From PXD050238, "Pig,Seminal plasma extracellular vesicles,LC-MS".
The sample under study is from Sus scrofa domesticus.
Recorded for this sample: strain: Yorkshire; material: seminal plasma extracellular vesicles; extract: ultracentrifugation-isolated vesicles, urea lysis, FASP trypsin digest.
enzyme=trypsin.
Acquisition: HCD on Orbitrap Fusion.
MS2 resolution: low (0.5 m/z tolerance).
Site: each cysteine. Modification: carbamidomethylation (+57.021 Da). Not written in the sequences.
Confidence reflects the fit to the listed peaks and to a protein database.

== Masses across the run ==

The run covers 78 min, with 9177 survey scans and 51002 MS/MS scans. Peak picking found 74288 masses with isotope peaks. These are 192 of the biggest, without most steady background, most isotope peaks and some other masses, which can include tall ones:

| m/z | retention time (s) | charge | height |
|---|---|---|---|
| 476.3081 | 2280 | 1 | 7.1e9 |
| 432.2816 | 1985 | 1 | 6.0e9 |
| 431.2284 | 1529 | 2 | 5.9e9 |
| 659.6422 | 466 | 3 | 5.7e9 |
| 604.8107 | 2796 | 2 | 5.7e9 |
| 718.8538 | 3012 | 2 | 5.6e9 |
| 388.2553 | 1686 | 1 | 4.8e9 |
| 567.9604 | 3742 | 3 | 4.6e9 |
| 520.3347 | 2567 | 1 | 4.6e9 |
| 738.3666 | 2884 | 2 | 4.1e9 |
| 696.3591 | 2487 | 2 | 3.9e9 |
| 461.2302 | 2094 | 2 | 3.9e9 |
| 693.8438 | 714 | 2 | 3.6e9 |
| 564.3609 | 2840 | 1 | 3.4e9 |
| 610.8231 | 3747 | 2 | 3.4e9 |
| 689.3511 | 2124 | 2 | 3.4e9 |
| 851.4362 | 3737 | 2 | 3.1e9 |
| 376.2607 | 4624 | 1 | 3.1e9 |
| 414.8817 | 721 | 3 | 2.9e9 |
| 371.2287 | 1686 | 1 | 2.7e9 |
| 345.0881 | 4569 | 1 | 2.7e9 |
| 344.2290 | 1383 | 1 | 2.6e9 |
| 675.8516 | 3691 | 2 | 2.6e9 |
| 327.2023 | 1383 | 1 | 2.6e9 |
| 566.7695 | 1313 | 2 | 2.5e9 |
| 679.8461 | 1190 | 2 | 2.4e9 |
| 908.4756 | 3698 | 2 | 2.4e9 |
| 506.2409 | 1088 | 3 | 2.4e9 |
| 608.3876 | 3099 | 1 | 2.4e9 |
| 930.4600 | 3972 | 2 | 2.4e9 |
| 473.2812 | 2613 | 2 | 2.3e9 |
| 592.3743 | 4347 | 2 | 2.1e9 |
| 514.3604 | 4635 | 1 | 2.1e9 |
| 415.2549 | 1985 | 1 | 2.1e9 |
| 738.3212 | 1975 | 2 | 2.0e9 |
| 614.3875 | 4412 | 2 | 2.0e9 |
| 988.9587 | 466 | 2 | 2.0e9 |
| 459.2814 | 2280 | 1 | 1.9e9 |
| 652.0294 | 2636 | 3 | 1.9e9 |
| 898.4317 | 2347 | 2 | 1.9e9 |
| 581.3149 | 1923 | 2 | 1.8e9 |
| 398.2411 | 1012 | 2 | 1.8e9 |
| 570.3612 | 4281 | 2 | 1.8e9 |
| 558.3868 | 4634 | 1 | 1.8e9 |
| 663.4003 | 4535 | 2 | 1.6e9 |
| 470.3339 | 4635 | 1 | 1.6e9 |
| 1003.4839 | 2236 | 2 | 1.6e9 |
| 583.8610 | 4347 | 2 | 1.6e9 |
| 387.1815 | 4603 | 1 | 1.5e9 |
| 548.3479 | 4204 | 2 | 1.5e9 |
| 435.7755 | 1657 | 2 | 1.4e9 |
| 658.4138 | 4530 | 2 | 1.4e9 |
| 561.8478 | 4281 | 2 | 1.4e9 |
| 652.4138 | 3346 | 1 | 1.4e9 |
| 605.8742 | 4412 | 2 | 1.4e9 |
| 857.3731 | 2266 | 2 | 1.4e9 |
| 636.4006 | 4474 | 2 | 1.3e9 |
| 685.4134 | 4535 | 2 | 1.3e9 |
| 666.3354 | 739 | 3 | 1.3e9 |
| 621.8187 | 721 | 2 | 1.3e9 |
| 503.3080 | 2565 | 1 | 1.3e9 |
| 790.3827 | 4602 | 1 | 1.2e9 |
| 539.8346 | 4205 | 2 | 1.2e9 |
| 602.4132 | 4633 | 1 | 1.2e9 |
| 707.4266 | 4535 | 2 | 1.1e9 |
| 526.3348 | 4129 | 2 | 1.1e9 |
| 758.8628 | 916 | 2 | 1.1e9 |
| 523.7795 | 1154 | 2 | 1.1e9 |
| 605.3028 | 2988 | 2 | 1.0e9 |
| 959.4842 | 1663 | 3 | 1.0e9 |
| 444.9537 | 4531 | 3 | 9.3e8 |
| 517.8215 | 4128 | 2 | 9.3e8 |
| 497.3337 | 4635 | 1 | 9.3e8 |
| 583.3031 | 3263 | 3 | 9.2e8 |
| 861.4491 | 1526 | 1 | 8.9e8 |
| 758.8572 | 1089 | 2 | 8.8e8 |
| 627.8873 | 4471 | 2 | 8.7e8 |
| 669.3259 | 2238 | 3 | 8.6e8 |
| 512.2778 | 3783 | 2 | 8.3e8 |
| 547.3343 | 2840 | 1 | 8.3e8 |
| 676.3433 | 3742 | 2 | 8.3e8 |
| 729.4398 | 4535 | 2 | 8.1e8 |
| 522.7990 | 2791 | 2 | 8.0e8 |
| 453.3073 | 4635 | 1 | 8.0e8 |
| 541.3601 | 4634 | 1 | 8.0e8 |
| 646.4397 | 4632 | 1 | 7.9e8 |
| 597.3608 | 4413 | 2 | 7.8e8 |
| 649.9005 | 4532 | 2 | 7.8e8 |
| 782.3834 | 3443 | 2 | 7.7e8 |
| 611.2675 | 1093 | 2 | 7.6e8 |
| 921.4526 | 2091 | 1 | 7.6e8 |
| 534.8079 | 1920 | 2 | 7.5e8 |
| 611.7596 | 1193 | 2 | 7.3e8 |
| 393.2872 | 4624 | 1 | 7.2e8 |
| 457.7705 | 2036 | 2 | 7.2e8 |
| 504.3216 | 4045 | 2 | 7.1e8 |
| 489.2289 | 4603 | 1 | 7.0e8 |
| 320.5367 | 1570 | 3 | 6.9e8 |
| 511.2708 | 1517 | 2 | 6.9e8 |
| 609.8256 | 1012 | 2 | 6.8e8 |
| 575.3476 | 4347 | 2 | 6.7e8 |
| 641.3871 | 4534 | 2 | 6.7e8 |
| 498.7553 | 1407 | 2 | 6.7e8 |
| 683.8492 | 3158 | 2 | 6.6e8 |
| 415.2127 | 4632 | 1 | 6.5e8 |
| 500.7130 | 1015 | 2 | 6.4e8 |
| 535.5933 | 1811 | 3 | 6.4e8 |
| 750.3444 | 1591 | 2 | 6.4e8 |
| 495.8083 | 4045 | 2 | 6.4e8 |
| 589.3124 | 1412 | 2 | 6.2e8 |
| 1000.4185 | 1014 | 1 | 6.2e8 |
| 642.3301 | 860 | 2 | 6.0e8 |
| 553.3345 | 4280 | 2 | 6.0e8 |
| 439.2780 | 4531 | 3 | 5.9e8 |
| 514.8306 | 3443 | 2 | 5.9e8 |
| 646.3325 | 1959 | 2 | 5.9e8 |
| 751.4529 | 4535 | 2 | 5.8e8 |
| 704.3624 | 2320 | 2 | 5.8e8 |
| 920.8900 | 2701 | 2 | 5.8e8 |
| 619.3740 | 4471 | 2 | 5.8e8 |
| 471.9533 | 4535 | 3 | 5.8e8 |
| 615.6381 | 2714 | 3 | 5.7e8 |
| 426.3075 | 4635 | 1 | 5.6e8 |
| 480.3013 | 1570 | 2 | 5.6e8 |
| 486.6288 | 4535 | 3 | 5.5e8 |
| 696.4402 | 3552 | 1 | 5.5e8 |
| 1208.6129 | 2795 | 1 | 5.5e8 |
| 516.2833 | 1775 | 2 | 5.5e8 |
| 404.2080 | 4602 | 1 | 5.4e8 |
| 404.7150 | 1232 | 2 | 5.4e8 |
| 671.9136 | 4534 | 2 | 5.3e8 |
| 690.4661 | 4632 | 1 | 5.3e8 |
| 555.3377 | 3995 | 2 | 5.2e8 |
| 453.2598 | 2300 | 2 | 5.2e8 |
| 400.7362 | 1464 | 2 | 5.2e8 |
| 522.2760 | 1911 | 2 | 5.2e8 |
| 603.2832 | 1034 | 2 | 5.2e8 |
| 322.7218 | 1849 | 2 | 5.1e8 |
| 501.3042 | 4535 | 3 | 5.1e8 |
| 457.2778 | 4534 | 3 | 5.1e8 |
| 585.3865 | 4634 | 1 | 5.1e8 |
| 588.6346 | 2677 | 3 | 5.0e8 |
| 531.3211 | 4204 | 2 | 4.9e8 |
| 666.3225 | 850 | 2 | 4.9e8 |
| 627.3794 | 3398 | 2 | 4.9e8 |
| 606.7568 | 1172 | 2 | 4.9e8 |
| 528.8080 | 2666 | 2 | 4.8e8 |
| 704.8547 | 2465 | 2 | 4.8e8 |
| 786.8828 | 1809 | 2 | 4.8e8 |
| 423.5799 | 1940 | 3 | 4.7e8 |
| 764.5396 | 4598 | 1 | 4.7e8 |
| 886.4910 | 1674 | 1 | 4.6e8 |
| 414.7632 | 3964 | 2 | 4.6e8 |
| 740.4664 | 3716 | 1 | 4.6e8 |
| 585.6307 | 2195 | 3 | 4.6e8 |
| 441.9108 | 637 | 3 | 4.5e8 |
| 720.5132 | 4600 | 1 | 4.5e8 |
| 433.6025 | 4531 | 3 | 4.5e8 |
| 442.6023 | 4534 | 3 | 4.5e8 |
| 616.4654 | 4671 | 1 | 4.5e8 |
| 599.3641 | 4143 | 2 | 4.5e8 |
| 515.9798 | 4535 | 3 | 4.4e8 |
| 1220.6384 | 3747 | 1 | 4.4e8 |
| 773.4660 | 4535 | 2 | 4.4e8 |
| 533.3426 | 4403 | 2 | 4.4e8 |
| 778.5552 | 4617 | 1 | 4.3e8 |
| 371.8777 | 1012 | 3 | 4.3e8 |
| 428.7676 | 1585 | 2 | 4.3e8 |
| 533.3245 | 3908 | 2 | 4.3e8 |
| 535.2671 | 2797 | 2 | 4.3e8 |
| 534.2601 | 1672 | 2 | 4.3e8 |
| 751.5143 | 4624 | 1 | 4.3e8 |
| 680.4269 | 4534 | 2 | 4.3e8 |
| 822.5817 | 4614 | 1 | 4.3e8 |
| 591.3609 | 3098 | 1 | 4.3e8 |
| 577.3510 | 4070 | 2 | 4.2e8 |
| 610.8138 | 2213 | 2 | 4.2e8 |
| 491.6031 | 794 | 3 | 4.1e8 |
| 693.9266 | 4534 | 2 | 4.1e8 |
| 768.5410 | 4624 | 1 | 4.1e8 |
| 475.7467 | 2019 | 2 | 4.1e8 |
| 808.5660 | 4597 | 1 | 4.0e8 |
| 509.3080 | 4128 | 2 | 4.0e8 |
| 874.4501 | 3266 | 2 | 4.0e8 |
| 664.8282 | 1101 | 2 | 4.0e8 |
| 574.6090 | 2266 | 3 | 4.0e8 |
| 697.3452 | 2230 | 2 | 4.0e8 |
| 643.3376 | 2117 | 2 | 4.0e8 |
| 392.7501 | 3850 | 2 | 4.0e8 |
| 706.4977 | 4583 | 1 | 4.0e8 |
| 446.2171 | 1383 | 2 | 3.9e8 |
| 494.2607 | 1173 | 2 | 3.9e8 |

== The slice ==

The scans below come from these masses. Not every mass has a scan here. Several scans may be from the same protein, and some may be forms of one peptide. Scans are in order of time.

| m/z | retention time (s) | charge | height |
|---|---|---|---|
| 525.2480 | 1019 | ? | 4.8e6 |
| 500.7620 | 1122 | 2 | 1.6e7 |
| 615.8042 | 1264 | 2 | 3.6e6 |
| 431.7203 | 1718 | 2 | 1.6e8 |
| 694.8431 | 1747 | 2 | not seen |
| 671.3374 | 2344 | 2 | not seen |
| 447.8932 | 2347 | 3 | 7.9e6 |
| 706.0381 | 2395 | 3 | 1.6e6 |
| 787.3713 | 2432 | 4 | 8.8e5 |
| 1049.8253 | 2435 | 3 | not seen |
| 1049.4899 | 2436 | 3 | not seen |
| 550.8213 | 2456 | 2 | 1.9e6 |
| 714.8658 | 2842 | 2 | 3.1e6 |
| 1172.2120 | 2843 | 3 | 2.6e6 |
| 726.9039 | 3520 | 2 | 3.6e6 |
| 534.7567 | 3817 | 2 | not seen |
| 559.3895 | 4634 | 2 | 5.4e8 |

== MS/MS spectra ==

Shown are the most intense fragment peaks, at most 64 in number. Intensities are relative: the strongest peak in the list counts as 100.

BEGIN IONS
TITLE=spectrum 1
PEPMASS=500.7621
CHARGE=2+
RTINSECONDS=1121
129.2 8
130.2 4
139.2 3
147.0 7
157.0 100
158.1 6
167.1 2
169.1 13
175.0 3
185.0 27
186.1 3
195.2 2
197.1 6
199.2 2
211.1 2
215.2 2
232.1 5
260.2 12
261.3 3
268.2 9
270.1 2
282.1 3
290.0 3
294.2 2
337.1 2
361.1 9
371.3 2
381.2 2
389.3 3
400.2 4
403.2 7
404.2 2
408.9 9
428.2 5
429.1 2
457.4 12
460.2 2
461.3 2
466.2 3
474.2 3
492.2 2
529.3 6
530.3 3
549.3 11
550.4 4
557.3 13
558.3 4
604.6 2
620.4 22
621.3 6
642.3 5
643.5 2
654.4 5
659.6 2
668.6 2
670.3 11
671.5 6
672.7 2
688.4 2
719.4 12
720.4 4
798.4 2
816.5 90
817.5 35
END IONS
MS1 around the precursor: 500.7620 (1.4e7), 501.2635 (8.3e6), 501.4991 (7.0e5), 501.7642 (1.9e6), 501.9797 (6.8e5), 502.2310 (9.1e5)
Best candidate: SPPVACELK [0.99]
Protein: Inactive ribonuclease-like protein 10 (RNASE10, Q8SPJ0)
Peak annotations: {"a2": 157.0, "y7": 816.5, "y7+i": 817.5, "b2": 185.0, "y5": 620.4, "y8²⁺": 457.4, "y6": 719.4, "y2": 260.2, "y4": 549.3, "y7²⁺": 408.9, "y1-H2O": 129.2, "y1": 147.0, "y5+i": 621.3, "y6+i": 720.4, "y4+i": 550.4, "b3": 282.1, "y3": 389.3, "b4": 381.2, "y3-H2O": 371.3, "y7-H2O": 798.4, "b2-H2O": 167.1}

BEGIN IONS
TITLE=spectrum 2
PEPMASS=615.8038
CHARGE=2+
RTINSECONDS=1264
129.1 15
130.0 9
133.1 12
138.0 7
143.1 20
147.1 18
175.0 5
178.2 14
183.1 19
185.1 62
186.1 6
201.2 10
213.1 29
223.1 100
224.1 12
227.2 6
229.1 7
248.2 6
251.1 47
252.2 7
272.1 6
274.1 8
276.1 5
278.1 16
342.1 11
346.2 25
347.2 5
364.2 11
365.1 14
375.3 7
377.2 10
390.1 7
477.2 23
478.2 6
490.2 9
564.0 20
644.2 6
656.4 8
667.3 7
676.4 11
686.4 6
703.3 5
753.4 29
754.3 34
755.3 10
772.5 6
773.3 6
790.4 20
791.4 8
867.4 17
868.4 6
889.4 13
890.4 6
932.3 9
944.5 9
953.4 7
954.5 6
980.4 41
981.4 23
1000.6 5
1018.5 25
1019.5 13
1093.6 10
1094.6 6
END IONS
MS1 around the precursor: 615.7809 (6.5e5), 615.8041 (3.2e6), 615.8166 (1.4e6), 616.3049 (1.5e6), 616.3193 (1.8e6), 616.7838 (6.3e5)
Best candidate: HILISCNDMK [0.99]
Protein: Inactive ribonuclease-like protein 10 (RNASE10, Q8SPJ0)
Peak annotations: {"a2": 223.1, "b2": 251.1, "y8": 980.4, "y6": 754.3, "b3-H2O": 346.2, "b4": 477.2, "y8+i": 981.4, "y1": 147.1, "y7": 867.4, "y2": 278.1, "y1-H2O": 129.1, "b3": 364.2, "y9": 1093.6, "y6+i": 755.3, "y5": 667.3, "y3-H2O": 375.3, "b8": 953.4, "y9+i": 1094.6, "y7+i": 868.4, "b4+i": 478.2}

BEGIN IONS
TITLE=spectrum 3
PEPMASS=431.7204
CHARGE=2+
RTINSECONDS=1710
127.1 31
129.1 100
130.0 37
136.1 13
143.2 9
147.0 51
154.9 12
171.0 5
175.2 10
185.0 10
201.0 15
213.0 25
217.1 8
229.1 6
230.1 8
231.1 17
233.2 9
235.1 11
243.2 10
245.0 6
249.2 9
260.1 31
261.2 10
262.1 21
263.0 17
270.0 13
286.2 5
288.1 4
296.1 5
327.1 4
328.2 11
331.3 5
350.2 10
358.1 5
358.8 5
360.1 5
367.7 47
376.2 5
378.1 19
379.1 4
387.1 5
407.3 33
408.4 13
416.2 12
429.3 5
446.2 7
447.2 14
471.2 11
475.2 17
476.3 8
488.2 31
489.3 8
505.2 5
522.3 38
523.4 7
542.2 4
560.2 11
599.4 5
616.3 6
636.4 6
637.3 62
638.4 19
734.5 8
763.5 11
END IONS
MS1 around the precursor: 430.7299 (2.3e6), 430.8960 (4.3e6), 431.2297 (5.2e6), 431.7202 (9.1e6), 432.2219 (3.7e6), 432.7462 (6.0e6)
Best candidate: not identified

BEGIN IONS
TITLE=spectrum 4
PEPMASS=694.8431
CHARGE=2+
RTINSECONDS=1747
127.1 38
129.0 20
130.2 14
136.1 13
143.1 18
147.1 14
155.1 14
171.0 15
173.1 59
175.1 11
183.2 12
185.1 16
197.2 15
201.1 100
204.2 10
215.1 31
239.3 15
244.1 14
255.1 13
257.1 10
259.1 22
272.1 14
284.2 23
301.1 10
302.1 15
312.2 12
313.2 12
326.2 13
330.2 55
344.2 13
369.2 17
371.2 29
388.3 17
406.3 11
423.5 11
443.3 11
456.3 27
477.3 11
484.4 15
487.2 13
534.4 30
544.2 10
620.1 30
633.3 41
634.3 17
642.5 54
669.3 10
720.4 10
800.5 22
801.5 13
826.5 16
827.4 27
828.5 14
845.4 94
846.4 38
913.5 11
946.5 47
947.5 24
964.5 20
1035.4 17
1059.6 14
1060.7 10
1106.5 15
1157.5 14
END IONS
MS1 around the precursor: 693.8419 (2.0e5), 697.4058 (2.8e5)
Best candidate: AEEITPDVGAQMK [0.99]
Protein: Tumor necrosis factor alpha-induced protein 2 (A0A4X1TTY6)
Peak annotations: {"b2": 201.1, "y8": 845.4, "a2": 173.1, "b3": 330.2, "y9": 946.5, "y6": 633.3, "y8+i": 846.4, "y5": 534.4, "y8-H2O or a8": 827.4, "y9+i": 947.5, "y1-H2O": 129.0, "y6+i": 634.3, "y3-H2O": 388.3, "a3": 302.1, "y10": 1059.6, "y1": 147.1, "b3-H2O": 312.2, "b2-H2O": 183.2, "y3": 406.3, "y8²⁺": 423.5, "y4": 477.3, "b4": 443.3, "y10+i": 1060.7, "b5": 544.2}

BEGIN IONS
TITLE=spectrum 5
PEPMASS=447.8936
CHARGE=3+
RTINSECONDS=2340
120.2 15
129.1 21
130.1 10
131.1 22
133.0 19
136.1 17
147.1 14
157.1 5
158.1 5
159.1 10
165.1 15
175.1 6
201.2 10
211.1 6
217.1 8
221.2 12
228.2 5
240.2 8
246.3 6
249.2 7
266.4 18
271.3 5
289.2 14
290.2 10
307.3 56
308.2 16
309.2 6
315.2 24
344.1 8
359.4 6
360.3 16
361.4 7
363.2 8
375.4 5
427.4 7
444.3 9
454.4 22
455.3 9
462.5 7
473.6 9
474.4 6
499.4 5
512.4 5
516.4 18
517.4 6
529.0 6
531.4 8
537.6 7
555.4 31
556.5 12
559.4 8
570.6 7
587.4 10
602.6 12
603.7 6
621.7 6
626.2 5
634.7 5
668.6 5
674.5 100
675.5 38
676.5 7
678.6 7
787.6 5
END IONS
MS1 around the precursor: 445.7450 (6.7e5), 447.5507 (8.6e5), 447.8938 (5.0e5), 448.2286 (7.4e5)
Best candidate: SARPFDLTFCK [0.99]
Protein: Inactive ribonuclease-like protein 10 (RNASE10, Q8SPJ0)
Peak annotations: {"b6": 674.5, "y2": 307.3, "b6+i": 675.5, "y4": 555.4, "b3": 315.2, "a2": 131.1, "y3": 454.4, "F immonium": 120.2, "y2-H2O": 289.2, "y1": 147.1, "y4+i": 556.5, "b2": 159.1, "y3+i": 455.3, "b5": 559.4, "y5": 668.6, "b7": 787.6}

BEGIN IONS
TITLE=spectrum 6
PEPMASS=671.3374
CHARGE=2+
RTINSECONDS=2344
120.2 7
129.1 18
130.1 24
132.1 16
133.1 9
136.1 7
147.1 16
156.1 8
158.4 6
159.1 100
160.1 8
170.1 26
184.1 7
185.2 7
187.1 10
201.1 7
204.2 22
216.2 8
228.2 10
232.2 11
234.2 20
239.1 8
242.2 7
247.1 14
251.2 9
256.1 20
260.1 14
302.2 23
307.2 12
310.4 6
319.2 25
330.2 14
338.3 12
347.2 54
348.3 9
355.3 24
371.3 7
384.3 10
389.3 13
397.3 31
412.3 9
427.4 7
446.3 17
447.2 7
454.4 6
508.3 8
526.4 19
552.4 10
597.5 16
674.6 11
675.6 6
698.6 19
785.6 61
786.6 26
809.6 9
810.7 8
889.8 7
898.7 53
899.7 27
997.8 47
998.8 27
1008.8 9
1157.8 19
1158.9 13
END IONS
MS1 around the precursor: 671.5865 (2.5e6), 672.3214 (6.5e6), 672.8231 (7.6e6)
The same neutral mass as scan 5, at another charge and at about the same time. Recurring here: scan 5's b2, y1, y2 and y3.
Best candidate: SARPFDLTFCK [0.90]
Protein: Inactive ribonuclease-like protein 10 (RNASE10, Q8SPJ0)
Peak annotations: {"b2": 159.1, "y1-NH3": 130.1, "y1-H2O": 129.1, "y1": 147.1, "y2": 307.2, "a4": 384.3, "b4": 412.3, "F immonium": 120.2, "y3": 454.4}

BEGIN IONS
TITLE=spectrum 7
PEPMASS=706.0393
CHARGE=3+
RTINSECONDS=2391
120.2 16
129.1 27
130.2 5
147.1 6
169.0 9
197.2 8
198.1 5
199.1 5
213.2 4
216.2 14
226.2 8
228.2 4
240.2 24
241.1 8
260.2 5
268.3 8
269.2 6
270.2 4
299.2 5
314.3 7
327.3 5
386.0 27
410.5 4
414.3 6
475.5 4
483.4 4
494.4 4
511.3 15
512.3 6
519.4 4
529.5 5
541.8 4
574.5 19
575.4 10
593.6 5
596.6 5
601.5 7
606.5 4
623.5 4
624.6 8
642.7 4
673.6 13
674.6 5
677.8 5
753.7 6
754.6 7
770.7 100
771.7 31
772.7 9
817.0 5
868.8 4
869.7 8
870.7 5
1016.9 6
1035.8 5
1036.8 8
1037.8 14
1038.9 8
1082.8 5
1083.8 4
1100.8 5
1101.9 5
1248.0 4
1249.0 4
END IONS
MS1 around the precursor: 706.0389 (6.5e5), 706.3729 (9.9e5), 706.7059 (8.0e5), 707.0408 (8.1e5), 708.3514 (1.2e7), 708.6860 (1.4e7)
Best candidate: unassigned

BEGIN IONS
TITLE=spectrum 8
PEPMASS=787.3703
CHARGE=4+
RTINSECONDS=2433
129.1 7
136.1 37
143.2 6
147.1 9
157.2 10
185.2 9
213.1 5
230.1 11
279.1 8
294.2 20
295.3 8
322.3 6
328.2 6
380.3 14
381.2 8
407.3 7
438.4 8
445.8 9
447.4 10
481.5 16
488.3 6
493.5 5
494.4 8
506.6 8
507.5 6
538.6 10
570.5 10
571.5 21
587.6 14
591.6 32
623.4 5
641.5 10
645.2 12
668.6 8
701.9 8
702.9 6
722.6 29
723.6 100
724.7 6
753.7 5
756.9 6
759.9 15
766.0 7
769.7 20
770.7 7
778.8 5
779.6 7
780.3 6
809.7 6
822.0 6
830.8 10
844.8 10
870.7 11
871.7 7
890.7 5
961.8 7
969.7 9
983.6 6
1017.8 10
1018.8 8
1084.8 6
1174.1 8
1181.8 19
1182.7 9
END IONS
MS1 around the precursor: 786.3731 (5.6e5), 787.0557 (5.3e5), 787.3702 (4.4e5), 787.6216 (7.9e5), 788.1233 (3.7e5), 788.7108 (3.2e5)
Best candidate: ALVRPSEHALVDNDGLYDPDCDQQGSFK [0.99]
Protein: Tumor-associated calcium signal transducer 2 (TACSTD2, F1S7A4)
Peak annotations: {"Y immonium": 136.1, "y10²⁺": 591.6, "y2": 294.2, "y10": 1181.8, "b9²⁺": 481.5, "b14²⁺": 759.9, "b11²⁺": 587.6, "b12²⁺": 645.2, "b16²⁺": 844.8, "y8": 969.7, "b8²⁺": 445.8, "b2": 185.2, "y10+i": 1182.7, "y1": 147.1, "b11": 1174.1, "y4": 438.4, "b9": 961.8, "y7": 809.7, "b18²⁺": 983.6, "b8": 890.7, "b7": 753.7}

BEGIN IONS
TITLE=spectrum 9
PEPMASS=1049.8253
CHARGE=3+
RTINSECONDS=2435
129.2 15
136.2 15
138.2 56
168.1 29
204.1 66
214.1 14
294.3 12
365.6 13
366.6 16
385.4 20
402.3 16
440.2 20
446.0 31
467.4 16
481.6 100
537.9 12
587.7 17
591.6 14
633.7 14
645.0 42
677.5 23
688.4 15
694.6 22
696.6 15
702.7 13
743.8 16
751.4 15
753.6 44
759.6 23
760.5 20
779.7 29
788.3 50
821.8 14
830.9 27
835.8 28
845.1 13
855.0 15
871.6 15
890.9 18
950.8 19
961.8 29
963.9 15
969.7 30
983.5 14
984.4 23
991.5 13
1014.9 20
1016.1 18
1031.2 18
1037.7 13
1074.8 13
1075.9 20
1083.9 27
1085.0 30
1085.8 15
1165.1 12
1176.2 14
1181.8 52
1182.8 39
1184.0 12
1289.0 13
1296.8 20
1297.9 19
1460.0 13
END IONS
Best candidate: ALVRPSEHALVDNDGLYDPDCDQQGSFK at M+1 [0.98]
Protein: Tumor-associated calcium signal transducer 2 (TACSTD2, F1S7A4)
Peak annotations: {"b9²⁺": 481.6, "y10": 1181.8, "b15²⁺": 788.3, "b7": 753.6, "b12²⁺": 645.0, "y10+i": 1182.8, "b8²⁺": 446.0, "y8": 969.7, "b9": 961.8, "b16-H2O²⁺": 835.8, "y6-NH3": 677.5, "b14²⁺": 759.6, "y6": 694.6, "y11": 1296.8, "y11+i": 1297.9, "b8": 890.9, "b11²⁺": 587.7, "Y immonium": 136.2, "y10²⁺": 591.6, "b10": 1074.8, "y12": 1460.0, "b12": 1289.0, "y2": 294.3}

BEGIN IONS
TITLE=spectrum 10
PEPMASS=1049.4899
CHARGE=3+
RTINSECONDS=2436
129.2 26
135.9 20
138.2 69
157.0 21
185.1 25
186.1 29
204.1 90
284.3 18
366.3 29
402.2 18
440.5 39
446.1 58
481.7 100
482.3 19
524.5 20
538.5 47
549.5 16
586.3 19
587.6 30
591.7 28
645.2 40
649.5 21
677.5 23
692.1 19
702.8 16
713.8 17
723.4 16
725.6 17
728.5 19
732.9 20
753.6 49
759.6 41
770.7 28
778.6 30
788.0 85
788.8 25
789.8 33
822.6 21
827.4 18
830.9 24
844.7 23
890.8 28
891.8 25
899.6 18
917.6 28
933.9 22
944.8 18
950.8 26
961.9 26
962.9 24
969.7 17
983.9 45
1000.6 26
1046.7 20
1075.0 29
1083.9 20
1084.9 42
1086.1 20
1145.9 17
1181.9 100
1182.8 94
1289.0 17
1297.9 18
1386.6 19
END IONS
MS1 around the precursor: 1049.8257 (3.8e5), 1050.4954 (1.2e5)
Same neutral mass as scan 8, at another charge and at about the same time. The peaks in common include scan 8's b11²⁺, b12²⁺, b14²⁺, b16²⁺, b18²⁺, y8, y10 and y10²⁺.
Best candidate: ALVRPSEHALVDNDGLYDPDCDQQGSFK [0.99]
Protein: Tumor-associated calcium signal transducer 2 (TACSTD2, F1S7A4)
Peak annotations: {"y10": 1181.9, "b9²⁺": 481.7, "y10+i": 1182.8, "b15²⁺": 788.0, "b8²⁺": 446.1, "b7": 753.6, "b18²⁺": 983.9, "y9": 1084.9, "b14²⁺": 759.6, "b12²⁺": 645.2, "b4": 440.5, "b11²⁺": 587.6, "b10": 1075.0, "b8": 890.8, "y10²⁺": 591.7, "b9": 961.9, "b16²⁺": 844.7, "a9": 933.9, "y9+i": 1086.1, "b9-NH3": 944.8, "y8": 969.7, "b12": 1289.0, "y5-NH3": 549.5}

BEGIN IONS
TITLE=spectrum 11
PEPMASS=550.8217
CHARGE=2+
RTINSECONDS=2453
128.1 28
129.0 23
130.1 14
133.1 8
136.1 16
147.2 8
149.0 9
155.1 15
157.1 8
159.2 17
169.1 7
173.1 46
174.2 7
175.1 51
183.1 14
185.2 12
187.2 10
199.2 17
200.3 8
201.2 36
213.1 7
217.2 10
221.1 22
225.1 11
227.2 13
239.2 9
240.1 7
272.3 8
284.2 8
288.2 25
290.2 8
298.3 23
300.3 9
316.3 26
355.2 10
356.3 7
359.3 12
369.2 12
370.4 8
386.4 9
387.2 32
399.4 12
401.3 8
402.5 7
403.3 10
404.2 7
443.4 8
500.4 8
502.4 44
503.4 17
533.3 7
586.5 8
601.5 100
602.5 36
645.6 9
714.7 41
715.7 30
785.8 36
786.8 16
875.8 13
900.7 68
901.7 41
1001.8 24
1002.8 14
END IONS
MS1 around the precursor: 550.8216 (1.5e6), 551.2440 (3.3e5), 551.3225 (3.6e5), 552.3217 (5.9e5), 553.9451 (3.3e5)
Best candidate: VTDAIVVLDR [0.99]
Protein: Uridine 5'-monophosphate synthase (UMPS, F1SQ55)
Peak annotations: {"y5": 601.5, "y8": 900.7, "y1": 175.1, "a2": 173.1, "y4": 502.4, "y6": 714.7, "y8+i": 901.7, "y7": 785.8, "y5+i": 602.5, "b2": 201.2, "b4": 387.2, "b3": 316.3, "a3": 288.2, "y9": 1001.8, "b3-H2O": 298.3, "y4+i": 503.4, "y7+i": 786.8, "b2-H2O": 183.1, "y9+i": 1002.8, "b4-H2O": 369.2, "a4": 359.3, "y3": 403.3, "y3-NH3": 386.4, "y1-H2O": 157.1, "b5": 500.4, "y2-H2O": 272.3, "y2": 290.2}

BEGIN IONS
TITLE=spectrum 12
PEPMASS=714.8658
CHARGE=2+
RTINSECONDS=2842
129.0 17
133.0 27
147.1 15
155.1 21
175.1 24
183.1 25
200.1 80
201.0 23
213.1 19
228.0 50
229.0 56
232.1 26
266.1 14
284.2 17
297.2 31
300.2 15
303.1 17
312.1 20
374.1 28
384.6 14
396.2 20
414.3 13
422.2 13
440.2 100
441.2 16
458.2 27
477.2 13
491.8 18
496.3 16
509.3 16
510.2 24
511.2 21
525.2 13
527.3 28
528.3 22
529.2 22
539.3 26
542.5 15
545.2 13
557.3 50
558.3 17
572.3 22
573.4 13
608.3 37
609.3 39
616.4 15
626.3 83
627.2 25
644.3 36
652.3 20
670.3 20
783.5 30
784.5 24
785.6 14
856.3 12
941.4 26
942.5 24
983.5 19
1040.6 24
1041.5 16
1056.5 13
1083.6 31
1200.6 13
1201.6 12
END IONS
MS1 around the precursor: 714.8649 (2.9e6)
Best candidate: QVTESVPDSGTVLP [0.90]
Protein: Protein CutA (CUTA, A0A8D0JKC2)
Peak annotations: {"b4-H2O": 440.2, "b6-H2O": 626.3, "a2": 200.1, "y2": 229.0, "b2": 228.0, "b6": 644.3, "b11-H2O": 1083.6, "b5-H2O": 527.3, "b4": 458.2, "y7-H2O": 670.3, "b3-NH3": 312.1, "b10-NH3": 983.5, "a6": 616.4, "b5": 545.2, "b12": 1200.6, "b8": 856.3}

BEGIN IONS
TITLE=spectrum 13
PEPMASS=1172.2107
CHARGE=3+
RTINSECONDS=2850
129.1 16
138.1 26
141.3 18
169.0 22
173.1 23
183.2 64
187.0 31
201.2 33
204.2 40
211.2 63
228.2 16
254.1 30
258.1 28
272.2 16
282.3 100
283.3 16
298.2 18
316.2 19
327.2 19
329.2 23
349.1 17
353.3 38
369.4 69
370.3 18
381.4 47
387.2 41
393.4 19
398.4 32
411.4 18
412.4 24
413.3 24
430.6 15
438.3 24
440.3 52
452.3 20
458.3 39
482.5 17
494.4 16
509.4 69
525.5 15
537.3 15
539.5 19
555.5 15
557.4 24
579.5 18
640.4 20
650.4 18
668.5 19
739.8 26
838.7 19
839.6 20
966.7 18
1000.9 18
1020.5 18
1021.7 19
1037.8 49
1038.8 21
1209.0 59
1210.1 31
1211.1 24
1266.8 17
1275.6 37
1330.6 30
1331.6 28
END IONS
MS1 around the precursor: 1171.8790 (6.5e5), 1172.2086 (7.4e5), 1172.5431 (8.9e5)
Best candidate: EAADAPIAVQPASATETTQLTADSHPSYHTDGFN at M+1 [0.90]
Protein: DnaJ homolog subfamily C member 5 (DNAJC5, A0A0B8RVY0)
Peak annotations: {"b2-H2O": 183.2, "b5-H2O": 440.3, "b4": 387.2, "b5": 458.3, "b2": 201.2, "b3-H2O": 254.1, "a2": 173.1, "y4": 452.3, "b7": 668.5, "b30³⁺": 1021.7, "y9-NH3": 1020.5, "b7-H2O": 650.4, "b10": 966.7, "b3": 272.2, "b6-H2O": 537.3}

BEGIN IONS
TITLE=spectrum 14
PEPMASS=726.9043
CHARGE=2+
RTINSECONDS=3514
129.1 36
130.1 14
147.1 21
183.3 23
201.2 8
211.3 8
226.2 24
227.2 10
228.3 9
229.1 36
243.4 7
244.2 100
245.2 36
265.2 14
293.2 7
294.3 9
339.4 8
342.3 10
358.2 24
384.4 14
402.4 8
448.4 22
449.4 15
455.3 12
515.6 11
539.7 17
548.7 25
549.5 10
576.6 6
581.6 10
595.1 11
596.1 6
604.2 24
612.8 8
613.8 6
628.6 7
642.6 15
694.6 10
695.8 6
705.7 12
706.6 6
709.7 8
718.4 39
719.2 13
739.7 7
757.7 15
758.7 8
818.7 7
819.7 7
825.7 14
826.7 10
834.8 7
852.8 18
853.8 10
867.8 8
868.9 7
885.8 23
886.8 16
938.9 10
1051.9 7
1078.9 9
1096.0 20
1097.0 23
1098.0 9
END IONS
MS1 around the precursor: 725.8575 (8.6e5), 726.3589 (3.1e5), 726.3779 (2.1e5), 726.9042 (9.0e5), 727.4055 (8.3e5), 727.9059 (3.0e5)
Best candidate: [Acetyl]-ADEPIKEILGTPK [0.99]
Protein: Transmembrane protein 100 (TMEM100, A0A8D0VUB3)
Peak annotations: {"y2": 244.2, "precursor-H2O²⁺": 718.4, "b2": 229.1, "y1-H2O": 129.1, "y10²⁺": 548.7, "b3": 358.2, "y8": 885.8, "y1": 147.1, "y10": 1096.0, "y8+i": 886.8, "y7": 757.7, "y4-H2O": 384.4, "b7": 825.7, "b4": 455.3, "y5": 515.6, "y10-NH3": 1078.9, "a2": 201.2, "y4": 402.4, "y7+i": 758.7, "b2-H2O": 211.3, "y7-H2O": 739.7, "y6": 628.6, "b9": 1051.9}

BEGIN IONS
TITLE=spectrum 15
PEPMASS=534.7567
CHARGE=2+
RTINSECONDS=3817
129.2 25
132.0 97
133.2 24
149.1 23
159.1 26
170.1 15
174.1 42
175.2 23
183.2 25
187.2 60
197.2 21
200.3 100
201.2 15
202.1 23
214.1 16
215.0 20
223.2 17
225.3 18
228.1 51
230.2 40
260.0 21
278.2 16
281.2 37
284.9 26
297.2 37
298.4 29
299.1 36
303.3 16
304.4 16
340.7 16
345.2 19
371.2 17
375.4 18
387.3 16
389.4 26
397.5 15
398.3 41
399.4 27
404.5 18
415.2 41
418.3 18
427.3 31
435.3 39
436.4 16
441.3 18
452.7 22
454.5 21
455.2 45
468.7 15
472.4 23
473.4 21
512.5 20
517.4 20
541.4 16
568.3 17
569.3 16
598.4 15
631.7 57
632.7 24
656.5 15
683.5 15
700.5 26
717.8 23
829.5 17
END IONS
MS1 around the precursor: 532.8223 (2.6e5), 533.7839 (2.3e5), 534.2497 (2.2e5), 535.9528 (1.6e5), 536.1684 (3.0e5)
Best candidate: unidentified

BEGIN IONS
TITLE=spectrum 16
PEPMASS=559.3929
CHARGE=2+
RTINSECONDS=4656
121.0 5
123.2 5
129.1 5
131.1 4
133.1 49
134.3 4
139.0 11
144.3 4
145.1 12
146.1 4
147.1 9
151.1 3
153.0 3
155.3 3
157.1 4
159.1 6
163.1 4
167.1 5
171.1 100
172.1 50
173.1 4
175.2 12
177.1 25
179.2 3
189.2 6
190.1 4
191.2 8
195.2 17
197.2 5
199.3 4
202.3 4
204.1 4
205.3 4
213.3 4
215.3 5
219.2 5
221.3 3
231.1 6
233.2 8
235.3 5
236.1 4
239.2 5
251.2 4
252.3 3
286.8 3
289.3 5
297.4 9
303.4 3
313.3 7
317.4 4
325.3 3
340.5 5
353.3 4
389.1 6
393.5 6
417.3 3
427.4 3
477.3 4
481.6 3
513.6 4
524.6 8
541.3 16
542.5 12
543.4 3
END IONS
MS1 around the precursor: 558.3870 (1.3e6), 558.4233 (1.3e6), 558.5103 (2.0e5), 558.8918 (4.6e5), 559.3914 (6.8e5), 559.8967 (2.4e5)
Best candidate: none found

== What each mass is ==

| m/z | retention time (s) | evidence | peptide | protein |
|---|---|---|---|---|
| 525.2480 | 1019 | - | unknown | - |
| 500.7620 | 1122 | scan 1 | SPPVACELK | RNASE10 |
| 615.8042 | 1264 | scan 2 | HILISCNDMK | RNASE10 |
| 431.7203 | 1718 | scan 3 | unknown | - |
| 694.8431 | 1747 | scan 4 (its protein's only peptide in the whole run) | AEEITPDVGAQMK | Tumor necrosis factor alpha-induced protein 2 (A0A4X1TTY6) (rests on one peptide) |
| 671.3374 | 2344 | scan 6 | SARPFDLTFCK | RNASE10 |
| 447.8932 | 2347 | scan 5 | SARPFDLTFCK | RNASE10 |
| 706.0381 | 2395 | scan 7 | unknown | - |
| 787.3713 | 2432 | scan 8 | ALVRPSEHALVDNDGLYDPDCDQQGSFK | TACSTD2 |
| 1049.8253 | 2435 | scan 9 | ALVRPSEHALVDNDGLYDPDCDQQGSFK at M+1 | TACSTD2 |
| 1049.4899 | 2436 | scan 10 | ALVRPSEHALVDNDGLYDPDCDQQGSFK | TACSTD2 |
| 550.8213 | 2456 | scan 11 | VTDAIVVLDR | UMPS |
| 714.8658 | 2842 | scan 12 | QVTESVPDSGTVLP | CUTA |
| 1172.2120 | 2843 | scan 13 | EAADAPIAVQPASATETTQLTADSHPSYHTDGFN at M+1 | DNAJC5 |
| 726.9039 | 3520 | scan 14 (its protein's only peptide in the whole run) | [Acetyl]-ADEPIKEILGTPK | TMEM100 (rests on one peptide) |
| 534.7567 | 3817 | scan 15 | unknown | - |
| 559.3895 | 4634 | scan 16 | unknown | - |

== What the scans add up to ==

- Scans 1, 2, 5 and 6: 3 peptides of Inactive ribonuclease-like protein 10 (RNASE10, Q8SPJ0). These scans cover residues 151-159, 166-176 and 197-206 of its 213 residues.